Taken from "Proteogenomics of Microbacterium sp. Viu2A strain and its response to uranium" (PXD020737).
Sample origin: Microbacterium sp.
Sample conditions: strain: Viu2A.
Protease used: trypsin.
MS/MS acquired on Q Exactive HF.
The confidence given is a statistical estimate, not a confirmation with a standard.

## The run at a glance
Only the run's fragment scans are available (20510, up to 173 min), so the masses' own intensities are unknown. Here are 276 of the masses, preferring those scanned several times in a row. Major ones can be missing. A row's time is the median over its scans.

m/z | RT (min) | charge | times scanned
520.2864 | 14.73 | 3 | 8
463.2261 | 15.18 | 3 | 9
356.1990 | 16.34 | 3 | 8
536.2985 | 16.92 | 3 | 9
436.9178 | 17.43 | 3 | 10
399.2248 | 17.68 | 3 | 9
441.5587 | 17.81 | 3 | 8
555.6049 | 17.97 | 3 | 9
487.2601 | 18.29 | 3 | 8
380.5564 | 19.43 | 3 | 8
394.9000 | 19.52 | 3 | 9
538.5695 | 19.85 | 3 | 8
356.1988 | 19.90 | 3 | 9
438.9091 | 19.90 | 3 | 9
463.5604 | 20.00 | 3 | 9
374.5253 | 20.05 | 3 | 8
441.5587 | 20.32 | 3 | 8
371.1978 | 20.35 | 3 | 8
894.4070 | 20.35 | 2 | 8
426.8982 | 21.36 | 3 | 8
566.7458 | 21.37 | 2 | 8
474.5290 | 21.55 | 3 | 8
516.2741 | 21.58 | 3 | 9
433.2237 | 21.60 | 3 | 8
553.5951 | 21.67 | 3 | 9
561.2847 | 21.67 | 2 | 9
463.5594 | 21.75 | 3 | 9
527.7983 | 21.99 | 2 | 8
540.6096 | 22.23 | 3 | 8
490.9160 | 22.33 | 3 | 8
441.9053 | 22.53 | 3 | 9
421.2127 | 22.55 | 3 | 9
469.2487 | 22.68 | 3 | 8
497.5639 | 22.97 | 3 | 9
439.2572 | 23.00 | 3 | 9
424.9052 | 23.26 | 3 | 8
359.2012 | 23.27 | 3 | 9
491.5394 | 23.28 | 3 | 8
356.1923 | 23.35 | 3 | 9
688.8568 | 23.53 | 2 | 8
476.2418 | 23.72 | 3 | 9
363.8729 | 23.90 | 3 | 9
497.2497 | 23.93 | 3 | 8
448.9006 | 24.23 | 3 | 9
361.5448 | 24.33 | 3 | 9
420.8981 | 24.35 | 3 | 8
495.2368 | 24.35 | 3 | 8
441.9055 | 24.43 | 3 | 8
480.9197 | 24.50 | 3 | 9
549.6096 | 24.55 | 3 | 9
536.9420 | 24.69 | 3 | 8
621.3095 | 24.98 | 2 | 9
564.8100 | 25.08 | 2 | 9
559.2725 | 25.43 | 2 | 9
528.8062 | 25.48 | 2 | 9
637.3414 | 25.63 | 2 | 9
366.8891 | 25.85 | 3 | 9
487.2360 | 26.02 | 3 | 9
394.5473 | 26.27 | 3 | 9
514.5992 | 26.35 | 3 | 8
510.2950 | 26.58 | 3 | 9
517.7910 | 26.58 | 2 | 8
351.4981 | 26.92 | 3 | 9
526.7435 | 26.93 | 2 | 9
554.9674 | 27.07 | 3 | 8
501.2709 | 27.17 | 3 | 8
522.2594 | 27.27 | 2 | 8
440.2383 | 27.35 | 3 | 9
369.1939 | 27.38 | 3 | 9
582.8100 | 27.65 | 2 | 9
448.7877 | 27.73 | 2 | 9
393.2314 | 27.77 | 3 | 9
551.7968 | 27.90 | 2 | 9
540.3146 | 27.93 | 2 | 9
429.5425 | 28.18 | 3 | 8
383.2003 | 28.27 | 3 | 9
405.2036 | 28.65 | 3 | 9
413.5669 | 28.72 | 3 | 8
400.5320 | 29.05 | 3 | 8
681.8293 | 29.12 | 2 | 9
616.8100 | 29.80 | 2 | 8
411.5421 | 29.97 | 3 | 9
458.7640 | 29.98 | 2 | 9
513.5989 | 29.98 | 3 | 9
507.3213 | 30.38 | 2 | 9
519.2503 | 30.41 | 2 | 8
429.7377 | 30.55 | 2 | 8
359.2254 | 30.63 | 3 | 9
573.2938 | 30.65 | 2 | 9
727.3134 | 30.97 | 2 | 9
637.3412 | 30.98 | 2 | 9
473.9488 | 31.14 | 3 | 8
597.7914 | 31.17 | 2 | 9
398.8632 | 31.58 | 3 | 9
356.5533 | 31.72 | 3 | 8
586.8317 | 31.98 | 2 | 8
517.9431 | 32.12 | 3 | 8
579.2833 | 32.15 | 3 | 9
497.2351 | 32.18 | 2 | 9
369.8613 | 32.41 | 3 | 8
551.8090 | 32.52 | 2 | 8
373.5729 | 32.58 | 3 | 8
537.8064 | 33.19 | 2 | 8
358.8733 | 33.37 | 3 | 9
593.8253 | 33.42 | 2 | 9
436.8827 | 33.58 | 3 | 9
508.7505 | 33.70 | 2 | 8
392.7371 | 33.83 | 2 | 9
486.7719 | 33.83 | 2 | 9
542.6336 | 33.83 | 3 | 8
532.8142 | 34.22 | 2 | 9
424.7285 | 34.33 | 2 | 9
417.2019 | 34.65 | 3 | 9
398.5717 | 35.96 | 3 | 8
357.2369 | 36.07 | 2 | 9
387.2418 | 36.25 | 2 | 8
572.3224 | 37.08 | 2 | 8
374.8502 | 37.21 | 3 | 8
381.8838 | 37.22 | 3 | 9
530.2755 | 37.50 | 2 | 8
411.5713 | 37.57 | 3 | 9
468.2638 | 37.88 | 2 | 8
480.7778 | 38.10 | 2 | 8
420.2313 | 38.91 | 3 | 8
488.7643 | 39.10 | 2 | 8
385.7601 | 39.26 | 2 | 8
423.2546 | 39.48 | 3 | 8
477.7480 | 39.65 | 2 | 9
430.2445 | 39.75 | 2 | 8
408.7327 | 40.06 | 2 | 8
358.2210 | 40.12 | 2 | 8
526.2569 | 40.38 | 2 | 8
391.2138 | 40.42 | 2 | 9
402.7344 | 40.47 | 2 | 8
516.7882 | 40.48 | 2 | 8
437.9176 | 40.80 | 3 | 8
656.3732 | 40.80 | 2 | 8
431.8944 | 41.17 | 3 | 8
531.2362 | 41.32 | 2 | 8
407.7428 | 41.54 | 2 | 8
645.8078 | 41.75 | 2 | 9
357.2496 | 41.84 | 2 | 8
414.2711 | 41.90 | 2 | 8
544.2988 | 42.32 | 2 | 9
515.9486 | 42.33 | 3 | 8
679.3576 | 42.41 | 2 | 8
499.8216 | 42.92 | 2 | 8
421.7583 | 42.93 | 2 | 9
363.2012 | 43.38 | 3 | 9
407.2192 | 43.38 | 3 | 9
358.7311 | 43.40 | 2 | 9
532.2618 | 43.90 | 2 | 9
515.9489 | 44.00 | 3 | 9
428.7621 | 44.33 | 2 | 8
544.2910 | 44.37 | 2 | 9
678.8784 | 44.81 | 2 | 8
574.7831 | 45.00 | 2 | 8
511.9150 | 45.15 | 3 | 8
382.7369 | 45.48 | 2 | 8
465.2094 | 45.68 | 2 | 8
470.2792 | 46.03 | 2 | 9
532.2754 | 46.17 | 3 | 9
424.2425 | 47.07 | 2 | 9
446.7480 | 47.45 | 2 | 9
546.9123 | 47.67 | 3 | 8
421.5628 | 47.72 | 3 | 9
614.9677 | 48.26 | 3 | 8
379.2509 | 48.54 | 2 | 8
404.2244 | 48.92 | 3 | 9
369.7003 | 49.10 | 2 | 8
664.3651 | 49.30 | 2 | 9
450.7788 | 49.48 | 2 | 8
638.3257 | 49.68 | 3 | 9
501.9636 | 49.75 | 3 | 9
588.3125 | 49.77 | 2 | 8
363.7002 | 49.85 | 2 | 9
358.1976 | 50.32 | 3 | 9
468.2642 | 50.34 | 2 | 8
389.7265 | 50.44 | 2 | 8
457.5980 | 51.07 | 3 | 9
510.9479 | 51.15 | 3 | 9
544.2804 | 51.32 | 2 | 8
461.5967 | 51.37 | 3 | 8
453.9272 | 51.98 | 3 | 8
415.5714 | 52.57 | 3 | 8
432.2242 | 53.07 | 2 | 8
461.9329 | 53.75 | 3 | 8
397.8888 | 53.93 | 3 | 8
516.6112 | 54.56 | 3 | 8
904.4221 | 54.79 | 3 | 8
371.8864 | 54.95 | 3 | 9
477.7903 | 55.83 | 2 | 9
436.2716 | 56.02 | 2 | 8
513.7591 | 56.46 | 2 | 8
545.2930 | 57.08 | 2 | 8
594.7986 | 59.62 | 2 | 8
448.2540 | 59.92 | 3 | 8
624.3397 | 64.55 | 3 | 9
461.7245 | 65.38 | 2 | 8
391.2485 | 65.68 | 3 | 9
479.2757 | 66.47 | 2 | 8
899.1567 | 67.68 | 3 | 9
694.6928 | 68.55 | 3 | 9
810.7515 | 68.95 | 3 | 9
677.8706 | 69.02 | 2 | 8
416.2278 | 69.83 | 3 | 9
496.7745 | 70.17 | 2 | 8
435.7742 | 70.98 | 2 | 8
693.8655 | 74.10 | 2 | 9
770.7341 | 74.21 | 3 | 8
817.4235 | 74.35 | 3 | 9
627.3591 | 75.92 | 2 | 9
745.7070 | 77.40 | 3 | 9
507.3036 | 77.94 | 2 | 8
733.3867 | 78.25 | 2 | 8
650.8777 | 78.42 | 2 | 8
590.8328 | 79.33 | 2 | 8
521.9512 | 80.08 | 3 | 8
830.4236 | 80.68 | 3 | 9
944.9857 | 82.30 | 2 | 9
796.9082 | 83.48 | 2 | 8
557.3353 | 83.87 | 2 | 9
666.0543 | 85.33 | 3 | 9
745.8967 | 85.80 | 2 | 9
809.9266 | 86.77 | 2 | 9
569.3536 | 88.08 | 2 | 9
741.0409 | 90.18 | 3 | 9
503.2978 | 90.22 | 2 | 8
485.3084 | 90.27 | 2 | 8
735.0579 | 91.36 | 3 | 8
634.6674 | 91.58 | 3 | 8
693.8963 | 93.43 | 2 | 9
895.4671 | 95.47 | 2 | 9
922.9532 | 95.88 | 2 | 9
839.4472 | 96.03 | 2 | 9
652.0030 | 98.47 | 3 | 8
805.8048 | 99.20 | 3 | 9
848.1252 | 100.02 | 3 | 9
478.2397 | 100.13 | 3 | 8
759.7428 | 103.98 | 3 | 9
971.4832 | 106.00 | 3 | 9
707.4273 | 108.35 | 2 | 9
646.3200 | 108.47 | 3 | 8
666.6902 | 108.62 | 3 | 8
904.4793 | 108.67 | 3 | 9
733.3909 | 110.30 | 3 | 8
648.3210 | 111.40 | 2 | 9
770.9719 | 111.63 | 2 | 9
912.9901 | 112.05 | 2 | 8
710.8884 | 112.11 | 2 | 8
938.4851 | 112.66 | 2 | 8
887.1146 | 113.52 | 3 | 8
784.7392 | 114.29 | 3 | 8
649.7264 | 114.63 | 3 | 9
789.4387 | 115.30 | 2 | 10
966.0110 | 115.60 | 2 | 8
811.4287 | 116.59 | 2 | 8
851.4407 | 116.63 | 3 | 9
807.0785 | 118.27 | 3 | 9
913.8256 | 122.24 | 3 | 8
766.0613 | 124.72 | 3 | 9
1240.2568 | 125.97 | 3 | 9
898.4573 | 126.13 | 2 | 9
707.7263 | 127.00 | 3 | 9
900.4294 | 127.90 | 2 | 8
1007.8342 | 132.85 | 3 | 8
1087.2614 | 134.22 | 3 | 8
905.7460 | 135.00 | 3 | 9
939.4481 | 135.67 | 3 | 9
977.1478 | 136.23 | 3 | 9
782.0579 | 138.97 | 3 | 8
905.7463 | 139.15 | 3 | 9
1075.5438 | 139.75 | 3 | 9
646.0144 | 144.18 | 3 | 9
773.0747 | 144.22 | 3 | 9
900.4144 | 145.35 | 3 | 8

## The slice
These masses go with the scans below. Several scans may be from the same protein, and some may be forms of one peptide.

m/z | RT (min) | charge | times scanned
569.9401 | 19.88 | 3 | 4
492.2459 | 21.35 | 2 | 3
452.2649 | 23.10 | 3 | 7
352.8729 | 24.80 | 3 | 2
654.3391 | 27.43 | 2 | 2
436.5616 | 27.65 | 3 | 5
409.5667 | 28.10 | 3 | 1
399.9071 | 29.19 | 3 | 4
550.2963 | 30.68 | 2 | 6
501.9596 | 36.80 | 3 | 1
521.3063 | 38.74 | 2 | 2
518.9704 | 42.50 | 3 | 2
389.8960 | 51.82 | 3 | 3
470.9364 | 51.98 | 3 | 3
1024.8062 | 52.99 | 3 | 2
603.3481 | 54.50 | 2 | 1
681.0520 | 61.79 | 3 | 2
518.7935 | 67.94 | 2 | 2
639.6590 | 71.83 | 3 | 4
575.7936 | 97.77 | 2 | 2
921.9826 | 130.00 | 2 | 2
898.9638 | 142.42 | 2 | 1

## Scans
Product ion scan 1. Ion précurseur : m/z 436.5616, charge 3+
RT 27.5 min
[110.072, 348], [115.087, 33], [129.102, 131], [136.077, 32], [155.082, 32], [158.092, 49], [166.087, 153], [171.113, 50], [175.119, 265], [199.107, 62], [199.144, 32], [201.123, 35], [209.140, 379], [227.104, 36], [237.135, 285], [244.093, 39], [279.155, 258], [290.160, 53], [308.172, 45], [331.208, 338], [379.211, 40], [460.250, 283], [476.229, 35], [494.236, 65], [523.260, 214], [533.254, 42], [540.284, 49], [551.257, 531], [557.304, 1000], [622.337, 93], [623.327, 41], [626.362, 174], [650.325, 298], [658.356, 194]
Best hit: HVAADGVTPEGVR - confident
Source protein: Transcription termination/antitermination protein NusA (nusA, A0A4Y4B6R1, Microbacterium maritypicum)
Interpreted peaks:
- 110.072: imm(H)
- 158.092: y1-NH3
- 171.113: int VA
- 175.119: y1
- 199.107: int TP
- 201.123: int VT
- 209.140: a2
- 227.104: int PE
- 237.135: b2
- 244.093: int ADG
- 279.155: y5²⁺
- 290.160: b3-H2O
- 308.172: b3
- 331.208: y3
- 379.211: b4
- 460.250: y4
- 476.229: b5-H2O
- 494.236: b5
- 523.260: a6
- 551.257: b6
- 557.304: y5
- 650.325: b7
- 658.356: y6

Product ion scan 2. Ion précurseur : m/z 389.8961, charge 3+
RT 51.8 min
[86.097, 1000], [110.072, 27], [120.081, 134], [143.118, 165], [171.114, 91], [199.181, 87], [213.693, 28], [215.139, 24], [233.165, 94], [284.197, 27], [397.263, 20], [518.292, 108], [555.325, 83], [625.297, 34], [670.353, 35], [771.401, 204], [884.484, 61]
Best hit: LGLITDGTHIK - confident
Source protein: Glucose-6-phosphate isomerase (pgi, A0A4Y4BCR0, Microbacterium maritypicum)
Interpreted peaks:
- 86.097: imm(L/I)
- 110.072: imm(H)
- 143.118: a2
- 171.114: b2
- 215.139: int IT
- 284.197: b3
- 555.325: y5
- 670.353: y6
- 771.401: y7
- 884.484: y8

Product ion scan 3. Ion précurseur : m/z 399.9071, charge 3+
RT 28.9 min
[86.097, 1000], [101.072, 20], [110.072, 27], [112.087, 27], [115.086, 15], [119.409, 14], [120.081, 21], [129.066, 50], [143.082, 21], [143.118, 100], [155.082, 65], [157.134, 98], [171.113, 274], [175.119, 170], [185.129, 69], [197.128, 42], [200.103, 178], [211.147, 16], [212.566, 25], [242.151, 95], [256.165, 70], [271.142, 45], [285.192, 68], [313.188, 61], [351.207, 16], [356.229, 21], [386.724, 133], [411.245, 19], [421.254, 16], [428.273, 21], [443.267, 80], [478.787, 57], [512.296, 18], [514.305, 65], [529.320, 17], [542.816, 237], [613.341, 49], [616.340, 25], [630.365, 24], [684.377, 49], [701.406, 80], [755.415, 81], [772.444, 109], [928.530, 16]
Best hit: LGAAIAATTPRR - confident
Source protein: Glucose-6-phosphate isomerase (pgi, A0A4Y4BCR0, Microbacterium maritypicum)
Interpreted peaks:
- 86.097: imm(L/I)
- 101.072: int GA-CO
- 112.087: imm(R-NH3)
- 115.086: int AA-CO
- 129.066: int GA
- 143.082: int AA
- 143.118: a2
- 157.134: int AI-CO
- 171.113: b2
- 175.119: y1
- 185.129: int AI
- 200.103: int GAA
- 242.151: b3
- 256.165: int AAI
- 285.192: a4
- 313.188: b4
- 351.207: y6²⁺
- 386.724: y7²⁺
- 411.245: y3-NH3
- 428.273: y3
- 443.267: y8²⁺
- 478.787: y9²⁺
- 514.305: y10²⁺
- 529.320: y4
- 542.816: y11²⁺
- 613.341: y5-NH3
- 630.365: y5
- 684.377: y6-NH3
- 701.406: y6
- 755.415: y7-NH3
- 772.444: y7

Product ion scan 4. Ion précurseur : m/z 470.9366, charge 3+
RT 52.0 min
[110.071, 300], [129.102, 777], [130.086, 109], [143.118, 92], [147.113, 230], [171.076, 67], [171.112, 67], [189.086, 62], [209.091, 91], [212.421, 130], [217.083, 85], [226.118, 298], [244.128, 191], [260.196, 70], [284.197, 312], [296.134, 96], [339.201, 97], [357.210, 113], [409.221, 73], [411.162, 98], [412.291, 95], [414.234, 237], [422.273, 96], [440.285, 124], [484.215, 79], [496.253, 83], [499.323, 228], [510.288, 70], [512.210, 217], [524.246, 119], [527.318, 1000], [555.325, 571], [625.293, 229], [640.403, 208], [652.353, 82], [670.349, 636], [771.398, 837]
Against scan 2, the neutral mass is about 243.12 Da heavier. Recurring here: scan 2's y5, y6 and y7. Shifted by that mass: scan 2's b2 to 414.234 (b4 here), b3 to 527.318 (b5 here).
Best hit: DKLGLITDGTHIK - confident
Source protein: Glucose-6-phosphate isomerase (pgi, A0A4Y4BCR0, Microbacterium maritypicum)
Interpreted peaks:
- 110.071: imm(H)
- 129.102: y1-H2O
- 130.086: y1-NH3
- 143.118: int LG-CO
- 147.113: y1
- 171.112: int LG
- 189.086: int TD-CO
- 217.083: int TD
- 226.118: b2-H2O
- 244.128: b2
- 260.196: y2
- 284.197: int LGL
- 296.134: int GTH
- 339.201: b3-H2O
- 357.210: b3
- 409.221: int GTHI
- 411.162: int DGTH
- 412.291: int KLGL
- 414.234: b4
- 499.323: a5
- 510.288: b5-NH3
- 527.318: b5
- 555.325: y5
- 640.403: b6
- 670.349: y6
- 771.398: y7

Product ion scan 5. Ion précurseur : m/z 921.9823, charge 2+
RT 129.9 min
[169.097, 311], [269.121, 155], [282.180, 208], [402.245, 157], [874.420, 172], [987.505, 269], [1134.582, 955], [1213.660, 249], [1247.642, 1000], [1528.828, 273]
Best hit: ENAPAIIFIDEIDAVGR - probable
Source protein: ATP-dependent zinc metalloprotease FtsH (ftsH, A0AAD3ZYA3, Microbacterium maritypicum)
Interpreted peaks:
- 169.097: int AP
- 282.180: int PAI
- 402.245: y4
- 874.420: y8
- 987.505: y9
- 1134.582: y10
- 1247.642: y11
- 1528.828: y14

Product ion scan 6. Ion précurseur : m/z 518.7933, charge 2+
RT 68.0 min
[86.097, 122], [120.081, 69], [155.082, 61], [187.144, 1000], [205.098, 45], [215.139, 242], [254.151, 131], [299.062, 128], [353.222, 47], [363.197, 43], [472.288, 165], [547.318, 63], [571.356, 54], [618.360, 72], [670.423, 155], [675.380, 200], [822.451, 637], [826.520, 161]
Best hit: TIFGAALSTR - confident
Source protein: Acyl-CoA dehydrogenase family protein (NMQ05_09255, A0ACD4B1F0, Microbacterium maritypicum)
Interpreted peaks:
- 86.097: imm(L/I)
- 120.081: imm(F)
- 187.144: a2
- 205.098: int FG
- 215.139: b2
- 363.197: y3
- 547.318: y5
- 618.360: y6
- 675.380: y7
- 822.451: y8
Likely co-fragmented peptide: IPGVVVPISR (2+, m/z 518.83): y4 472.288, y5 571.356, y6 670.423, y8 826.520

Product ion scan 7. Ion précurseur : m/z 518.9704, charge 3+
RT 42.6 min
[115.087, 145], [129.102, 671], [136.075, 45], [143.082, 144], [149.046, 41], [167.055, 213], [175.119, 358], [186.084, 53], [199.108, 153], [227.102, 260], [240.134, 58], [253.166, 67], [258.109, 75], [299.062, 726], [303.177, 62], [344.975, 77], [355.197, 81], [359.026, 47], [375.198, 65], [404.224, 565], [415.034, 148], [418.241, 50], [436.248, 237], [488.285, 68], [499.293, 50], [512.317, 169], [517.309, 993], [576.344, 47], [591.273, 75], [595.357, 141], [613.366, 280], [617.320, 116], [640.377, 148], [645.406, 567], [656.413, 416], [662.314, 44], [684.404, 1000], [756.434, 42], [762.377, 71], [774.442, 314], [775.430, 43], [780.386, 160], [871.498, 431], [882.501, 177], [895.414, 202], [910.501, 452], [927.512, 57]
Best hit: LRLETAPEKLTQR - confident
Source protein: Transcription termination factor Rho (rho, A0A4Y4B8I8, Microbacterium maritypicum)
Interpreted peaks:
- 175.119: y1
- 199.108: int PE-CO
- 227.102: int PE
- 253.166: b2-NH3
- 303.177: y2
- 355.197: int PEK
- 404.224: y3
- 436.248: y7²⁺
- 499.293: y4-H2O
- 512.317: b4
- 517.309: y4
- 576.344: b10²⁺
- 595.357: b5-H2O
- 613.366: b5
- 645.406: y5
- 684.404: b6
- 756.434: y6-H2O
- 774.442: y6
- 871.498: y7
- 882.501: a8
- 910.501: b8
Likely co-fragmented peptide: AADYEEALR (2+, m/z 519.25): b2 143.082, b3 258.109, y4 488.285, y5 617.320, y6 780.386, y7 895.414

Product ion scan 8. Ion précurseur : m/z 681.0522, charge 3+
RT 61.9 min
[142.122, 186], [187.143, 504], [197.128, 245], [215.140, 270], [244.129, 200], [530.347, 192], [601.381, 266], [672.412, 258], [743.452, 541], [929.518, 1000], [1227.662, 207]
Best hit: LTVSGIDKQAVGEAAANIRK - probable
Source protein: Large ribosomal subunit protein uL6 (rplF, A0AAD3X3L4, Microbacterium maritypicum)
Interpreted peaks:
- 187.143: a2
- 197.128: b2-H2O
- 215.140: b2
- 244.129: int DK
- 530.347: y4
- 601.381: y5
- 672.412: y6
- 743.452: y7
- 929.518: y9
- 1227.662: y12

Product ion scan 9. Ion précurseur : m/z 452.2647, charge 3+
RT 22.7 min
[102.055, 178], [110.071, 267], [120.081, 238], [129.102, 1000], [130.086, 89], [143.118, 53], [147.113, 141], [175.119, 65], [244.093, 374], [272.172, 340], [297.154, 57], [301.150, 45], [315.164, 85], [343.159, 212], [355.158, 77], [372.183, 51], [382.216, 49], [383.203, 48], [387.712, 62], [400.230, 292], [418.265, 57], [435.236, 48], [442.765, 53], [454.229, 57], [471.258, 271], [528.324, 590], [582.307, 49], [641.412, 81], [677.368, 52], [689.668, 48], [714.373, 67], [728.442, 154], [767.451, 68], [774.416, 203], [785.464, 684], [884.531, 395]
Best hit: KGDAVVGSIKQPR - confident
Source protein: Transcription termination factor Rho (rho, A0A4Y4B8I8, Microbacterium maritypicum)
Interpreted peaks:
- 175.119: y1
- 244.093: int GDA
- 272.172: y2
- 301.150: b3
- 343.159: int GDAV
- 355.158: b4-NH3
- 372.183: b4
- 382.216: y3-H2O
- 383.203: y3-NH3
- 400.230: y3
- 442.765: y8²⁺
- 454.229: b5-NH3
- 471.258: b5
- 528.324: y4
- 641.412: y5
- 714.373: b8
- 728.442: y6
- 767.451: y7-H2O
- 785.464: y7
- 884.531: y8

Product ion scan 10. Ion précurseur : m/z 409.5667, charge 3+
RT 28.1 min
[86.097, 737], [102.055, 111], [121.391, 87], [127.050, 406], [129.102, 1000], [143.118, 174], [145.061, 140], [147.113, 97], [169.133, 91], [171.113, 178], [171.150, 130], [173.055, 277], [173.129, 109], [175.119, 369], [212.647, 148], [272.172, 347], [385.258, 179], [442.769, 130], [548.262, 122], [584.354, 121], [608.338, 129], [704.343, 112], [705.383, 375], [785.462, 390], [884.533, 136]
Compared with scan 9, the neutral mass is about 128.09 Da lighter. Shared peaks include scan 9's y1, y2, y7, y8 and y8²⁺. Moved by the same mass: scan 9's b3 to 173.055 (b2 here).
Best hit: GDAVVGSIKQPR - probable
Source protein: Transcription termination factor Rho (rho, A0A4Y4B8I8, Microbacterium maritypicum)
Interpreted peaks:
- 86.097: imm(L/I)
- 143.118: int AV-CO
- 145.061: a2
- 171.113: int AV
- 173.055: b2
- 175.119: y1
- 272.172: y2
- 442.769: y8²⁺
- 785.462: y7
- 884.533: y8

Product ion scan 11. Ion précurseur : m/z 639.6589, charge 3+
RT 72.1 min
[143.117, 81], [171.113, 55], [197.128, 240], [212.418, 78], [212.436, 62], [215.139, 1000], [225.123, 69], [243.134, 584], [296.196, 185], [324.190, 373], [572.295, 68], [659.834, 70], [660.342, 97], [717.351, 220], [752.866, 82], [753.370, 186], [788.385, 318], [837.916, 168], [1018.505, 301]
Best hit: ELVAADSGRPTTFGWGPR - probable
Source protein: Glucose-6-phosphate isomerase (pgi, A0A4Y4BCR0, Microbacterium maritypicum)
Interpreted peaks:
- 143.117: int VA-CO
- 171.113: int VA
- 215.139: a2
- 225.123: b2-H2O
- 243.134: b2
- 324.190: b3-H2O
- 572.295: y5
- 659.834: y12²⁺
- 717.351: y13²⁺
- 752.866: y14²⁺
- 788.385: y15²⁺
- 837.916: y16²⁺
- 1018.505: y9

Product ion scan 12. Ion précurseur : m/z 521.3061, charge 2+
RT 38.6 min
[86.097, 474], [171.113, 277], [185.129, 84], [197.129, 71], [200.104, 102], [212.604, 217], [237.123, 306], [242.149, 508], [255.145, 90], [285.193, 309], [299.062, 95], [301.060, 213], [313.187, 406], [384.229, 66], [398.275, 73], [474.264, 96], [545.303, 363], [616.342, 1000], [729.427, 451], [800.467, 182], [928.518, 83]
Against scan 3, the neutral mass is about 156.10 Da lighter. Shared peaks include that scan's b2, b3 and b4. Moved by the same mass: that scan's y5 to 474.264 (y4 here), y6 to 545.303 (y5 here), y7 to 616.342 (y6 here).
Best hit: LGAAIAATTPR - confident
Source protein: Glucose-6-phosphate isomerase (pgi, A0A4Y4BCR0, Microbacterium maritypicum)
Interpreted peaks:
- 86.097: imm(L/I)
- 171.113: b2
- 185.129: int AI
- 200.104: int GAA
- 242.149: b3
- 255.145: y2-NH3
- 285.193: a4
- 313.187: b4
- 474.264: y4
- 545.303: y5
- 616.342: y6
- 729.427: y7
- 800.467: y8
- 928.518: y10

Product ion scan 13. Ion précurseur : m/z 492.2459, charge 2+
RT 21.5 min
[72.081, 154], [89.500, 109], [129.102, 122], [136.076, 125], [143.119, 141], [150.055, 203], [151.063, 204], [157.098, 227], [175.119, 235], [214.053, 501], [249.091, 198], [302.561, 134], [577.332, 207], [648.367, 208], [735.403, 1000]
Best hit: TM(ox)SATSLTR - confident
Source protein: adenosine deaminase (add1, A0A4Y4B7Y2, Microbacterium maritypicum)
Interpreted peaks:
- 175.119: y1
- 249.091: b2
- 577.332: y5
- 648.367: y6
- 735.403: y7

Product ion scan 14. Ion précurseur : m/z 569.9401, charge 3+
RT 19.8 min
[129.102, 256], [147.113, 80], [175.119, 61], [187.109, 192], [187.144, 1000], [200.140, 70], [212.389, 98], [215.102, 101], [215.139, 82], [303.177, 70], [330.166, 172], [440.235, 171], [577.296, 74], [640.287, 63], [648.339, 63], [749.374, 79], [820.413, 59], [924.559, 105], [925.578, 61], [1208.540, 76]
Best hit: TIDVATGDDATAHHQR - confident
Source protein: Chorismate synthase (aroC, A0ACD4BB37, Microbacterium maritypicum)
Interpreted peaks:
- 175.119: y1
- 187.109: int DV-CO
- 187.144: a2
- 215.102: int DV
- 215.139: b2
- 303.177: y2
- 330.166: b3
- 440.235: y3
- 577.296: y4
- 640.287: y12²⁺
- 648.339: y5
- 749.374: y6
- 820.413: y7
- 1208.540: y11

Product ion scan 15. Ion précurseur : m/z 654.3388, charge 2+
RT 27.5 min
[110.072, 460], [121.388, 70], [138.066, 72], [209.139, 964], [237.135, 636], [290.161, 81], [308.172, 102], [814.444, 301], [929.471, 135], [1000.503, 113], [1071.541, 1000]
Best hit: HVAADGVTPEGVR - probable
Source protein: Transcription termination/antitermination protein NusA (nusA, A0A4Y4B6R1, Microbacterium maritypicum)
Interpreted peaks:
- 110.072: imm(H)
- 209.139: a2
- 237.135: b2
- 290.161: b3-H2O
- 308.172: b3
- 814.444: y8
- 929.471: y9
- 1000.503: y10
- 1071.541: y11

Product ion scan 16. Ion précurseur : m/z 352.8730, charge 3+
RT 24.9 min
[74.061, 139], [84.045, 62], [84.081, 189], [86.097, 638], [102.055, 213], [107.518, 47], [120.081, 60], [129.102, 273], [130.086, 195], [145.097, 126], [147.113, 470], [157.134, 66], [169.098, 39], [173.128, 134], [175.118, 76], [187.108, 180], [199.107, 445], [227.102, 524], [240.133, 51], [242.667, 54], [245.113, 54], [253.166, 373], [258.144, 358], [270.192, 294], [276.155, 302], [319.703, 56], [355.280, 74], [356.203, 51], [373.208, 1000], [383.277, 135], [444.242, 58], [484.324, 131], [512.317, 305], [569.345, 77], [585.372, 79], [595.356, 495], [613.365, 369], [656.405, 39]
Compared with scan 7, this peptide measures about 498.29 Da lighter. Shared peaks include that scan's b4 and b5. Shifted by that mass, divided by the ion's charge: scan 7's y5 to 147.113 (y1 here), y6 to 276.155 (y2 here), y7 to 373.208 (y3 here), y7²⁺ to 187.108 (y3²⁺ here).
Best hit: LRLETAPEK - confident
Source protein: Transcription termination factor Rho (rho, A0A4Y4B8I8, Microbacterium maritypicum)
Interpreted peaks:
- 74.061: y1²⁺
- 84.045: imm(E-H2O)
- 84.081: imm(K-NH3)
- 86.097: imm(L/I)
- 102.055: imm(E)
- 129.102: y1-H2O
- 130.086: y1-NH3
- 147.113: y1
- 169.098: int AP
- 187.108: y3²⁺
- 199.107: int PE-CO
- 227.102: int PE
- 253.166: b2-NH3
- 258.144: y2-H2O
- 270.192: b2
- 276.155: y2
- 355.280: a3
- 373.208: y3
- 383.277: b3
- 444.242: y4
- 484.324: a4
- 512.317: b4
- 585.372: a5
- 595.356: b5-H2O
- 613.365: b5

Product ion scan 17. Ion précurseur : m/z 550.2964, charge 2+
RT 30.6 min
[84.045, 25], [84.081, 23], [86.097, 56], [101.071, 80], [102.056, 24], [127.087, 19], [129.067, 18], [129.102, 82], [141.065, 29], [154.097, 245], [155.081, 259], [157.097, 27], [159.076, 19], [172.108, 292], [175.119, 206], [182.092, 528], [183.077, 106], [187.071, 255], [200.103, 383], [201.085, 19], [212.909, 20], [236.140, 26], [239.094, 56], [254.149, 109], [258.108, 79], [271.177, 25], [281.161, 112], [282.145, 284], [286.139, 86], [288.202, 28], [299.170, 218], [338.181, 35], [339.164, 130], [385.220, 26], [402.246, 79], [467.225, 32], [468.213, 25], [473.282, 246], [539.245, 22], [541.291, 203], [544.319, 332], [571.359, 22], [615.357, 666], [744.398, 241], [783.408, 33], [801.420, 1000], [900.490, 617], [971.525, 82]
Best hit: QAVGEAAANIR - confident
Source protein: Large ribosomal subunit protein uL6 (rplF, A0AAD3X3L4, Microbacterium maritypicum)
Interpreted peaks:
- 84.045: imm(E-H2O)
- 86.097: imm(L/I)
- 101.071: a1
- 102.056: imm(E)
- 129.102: int VG-CO
- 157.097: int VG
- 159.076: int GE-CO
- 172.108: a2
- 175.119: y1
- 182.092: b2-H2O
- 183.077: b2-NH3
- 187.071: int GE
- 200.103: b2
- 201.085: int EA
- 258.108: int GEA
- 271.177: a3
- 281.161: b3-H2O
- 282.145: b3-NH3
- 286.139: int VGE
- 288.202: y2
- 299.170: b3
- 338.181: b4-H2O
- 339.164: b4-NH3
- 385.220: y3-NH3
- 402.246: y3
- 467.225: b5-H2O
- 468.213: b5-NH3
- 473.282: y4
- 539.245: b6-NH3
- 541.291: precursor-H2O²⁺
- 544.319: y5
- 615.357: y6
- 744.398: y7
- 783.408: y8-H2O
- 801.420: y8
- 900.490: y9
- 971.525: y10

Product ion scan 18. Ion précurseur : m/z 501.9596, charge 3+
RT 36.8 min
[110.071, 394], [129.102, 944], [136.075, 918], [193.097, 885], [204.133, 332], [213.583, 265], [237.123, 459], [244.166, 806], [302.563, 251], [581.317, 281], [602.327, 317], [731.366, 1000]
Best hit: RPVSERPPIEVPK - possible
Source protein: ATP-dependent zinc metalloprotease FtsH (ftsH, A0AAD3ZYA3, Microbacterium maritypicum), if the peptide is right
Interpreted peaks:
- 129.102: y1-H2O
- 244.166: y2
- 581.317: b10²⁺

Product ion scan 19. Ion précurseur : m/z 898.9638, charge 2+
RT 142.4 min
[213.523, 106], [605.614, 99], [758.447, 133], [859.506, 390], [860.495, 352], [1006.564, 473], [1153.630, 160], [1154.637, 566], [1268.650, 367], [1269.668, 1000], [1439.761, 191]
Best hit: SGVDGLDFFTSAIAAVAR - probable
Source protein: Phosphoribosylformylglycinamidine synthase subunit PurQ (purQ, A0A4Y4B8N4, Microbacterium maritypicum)
Interpreted peaks:
- 758.447: y8
- 1006.564: y10
- 1153.630: y11
- 1268.650: y12

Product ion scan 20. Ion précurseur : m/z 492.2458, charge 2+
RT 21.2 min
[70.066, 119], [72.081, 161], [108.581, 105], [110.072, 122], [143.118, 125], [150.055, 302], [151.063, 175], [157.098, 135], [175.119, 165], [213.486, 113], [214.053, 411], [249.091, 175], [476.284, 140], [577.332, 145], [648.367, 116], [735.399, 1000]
The same precursor as scan 13 and at about the same time. Recurring here: scan 13's b2, y1, y5, y6 and y7.
Best hit: TM(ox)SATSLTR - confident
Source protein: adenosine deaminase (add1, A0A4Y4B7Y2, Microbacterium maritypicum)
Interpreted peaks:
- 175.119: y1
- 249.091: b2
- 476.284: y4
- 577.332: y5
- 648.367: y6
- 735.399: y7

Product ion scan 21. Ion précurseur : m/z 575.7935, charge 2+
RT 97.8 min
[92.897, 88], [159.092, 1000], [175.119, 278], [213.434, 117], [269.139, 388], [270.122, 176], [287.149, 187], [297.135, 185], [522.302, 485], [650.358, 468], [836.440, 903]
Best hit: QWWQTFVR - confident
Source protein: Glycine--tRNA ligase (NMQ05_16380, A0ACD4B4R8, Microbacterium maritypicum)
Interpreted peaks:
- 159.092: imm(W)
- 175.119: y1
- 287.149: a2
- 297.135: b2-H2O
- 522.302: y4
- 650.358: y5
- 836.440: y6

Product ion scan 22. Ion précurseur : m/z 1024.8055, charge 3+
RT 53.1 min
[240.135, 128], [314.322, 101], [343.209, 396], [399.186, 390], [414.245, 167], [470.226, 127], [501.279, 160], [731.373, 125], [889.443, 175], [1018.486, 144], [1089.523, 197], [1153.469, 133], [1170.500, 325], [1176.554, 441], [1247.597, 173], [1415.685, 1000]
Best hit: NLSETQNDQSAPTAEAPAASAESATESAPAR - probable
Source protein: Transcription termination factor Rho (rho, A0A4Y4B8I8, Microbacterium maritypicum)
Interpreted peaks:
- 240.135: int APA
- 343.209: y3
- 399.186: int PTAE
- 414.245: y4
- 470.226: int PTAEA
- 501.279: y5
- 731.373: y7
- 889.443: y9
- 1018.486: y10
- 1089.523: y11
- 1170.500: b11-H2O
- 1176.554: y12
- 1247.597: y13
- 1415.685: y15

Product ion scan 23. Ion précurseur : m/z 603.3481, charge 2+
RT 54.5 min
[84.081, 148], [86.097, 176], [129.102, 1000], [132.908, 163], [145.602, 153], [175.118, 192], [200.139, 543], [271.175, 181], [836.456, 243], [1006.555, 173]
Best hit: AKAVLDVFQSK - probable
Source protein: YajQ family cyclic di-GMP-binding protein (NMQ05_14680, A0ACD4B4C5, Microbacterium maritypicum)
Interpreted peaks:
- 84.081: imm(K-NH3)
- 86.097: imm(L/I)
- 129.102: y1-H2O
- 200.139: b2
- 271.175: b3
- 836.456: y7
- 1006.555: y9

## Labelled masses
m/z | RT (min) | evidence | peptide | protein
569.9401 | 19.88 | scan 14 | TIDVATGDDATAHHQR | aroC
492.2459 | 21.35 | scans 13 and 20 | TM(ox)SATSLTR | add1
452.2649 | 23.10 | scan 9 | KGDAVVGSIKQPR | rho
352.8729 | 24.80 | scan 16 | LRLETAPEK | rho
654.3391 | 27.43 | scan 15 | HVAADGVTPEGVR | nusA
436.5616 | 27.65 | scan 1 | HVAADGVTPEGVR | nusA
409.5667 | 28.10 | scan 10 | GDAVVGSIKQPR | rho
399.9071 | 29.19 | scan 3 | LGAAIAATTPRR | pgi
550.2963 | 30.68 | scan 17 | QAVGEAAANIR | rplF
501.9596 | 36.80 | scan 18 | RPVSERPPIEVPK (uncertain) | ftsH, if the peptide is right
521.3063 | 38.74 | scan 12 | LGAAIAATTPR | pgi
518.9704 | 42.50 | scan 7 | LRLETAPEKLTQR | rho
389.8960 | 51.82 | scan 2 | LGLITDGTHIK | pgi
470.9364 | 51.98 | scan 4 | DKLGLITDGTHIK | pgi
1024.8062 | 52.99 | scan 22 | NLSETQNDQSAPTAEAPAASAESATESAPAR | rho
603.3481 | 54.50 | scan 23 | AKAVLDVFQSK | YajQ family cyclic di-GMP-binding protein (A0ACD4B4C5)
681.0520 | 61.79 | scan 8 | LTVSGIDKQAVGEAAANIRK | rplF
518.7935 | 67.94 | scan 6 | TIFGAALSTR | Acyl-CoA dehydrogenase family protein (A0ACD4B1F0)
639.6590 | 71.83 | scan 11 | ELVAADSGRPTTFGWGPR | pgi
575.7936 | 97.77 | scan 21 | QWWQTFVR | Glycine--tRNA ligase (A0ACD4B4R8)
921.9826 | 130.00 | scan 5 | ENAPAIIFIDEIDAVGR | ftsH
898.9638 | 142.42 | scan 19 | SGVDGLDFFTSAIAAVAR | purQ

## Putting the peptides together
- Scans 2, 3, 4, 11 and 12: 5 peptides of Glucose-6-phosphate isomerase (pgi, A0A4Y4BCR0, Microbacterium maritypicum). These scans cover residues 239-263 and 437-454 of its 535 residues.
- Scans 7, 9, 10, 16 and 22: 5 peptides of Transcription termination factor Rho (rho, A0A4Y4B8I8, Microbacterium maritypicum). These scans cover residues 3-33, 292-304 and 349-361 of its 636 residues.
- Scans 8 and 17: 2 peptides of Large ribosomal subunit protein uL6 (rplF, A0AAD3X3L4, Microbacterium maritypicum). These scans cover residues 131-150 of its 178 residues.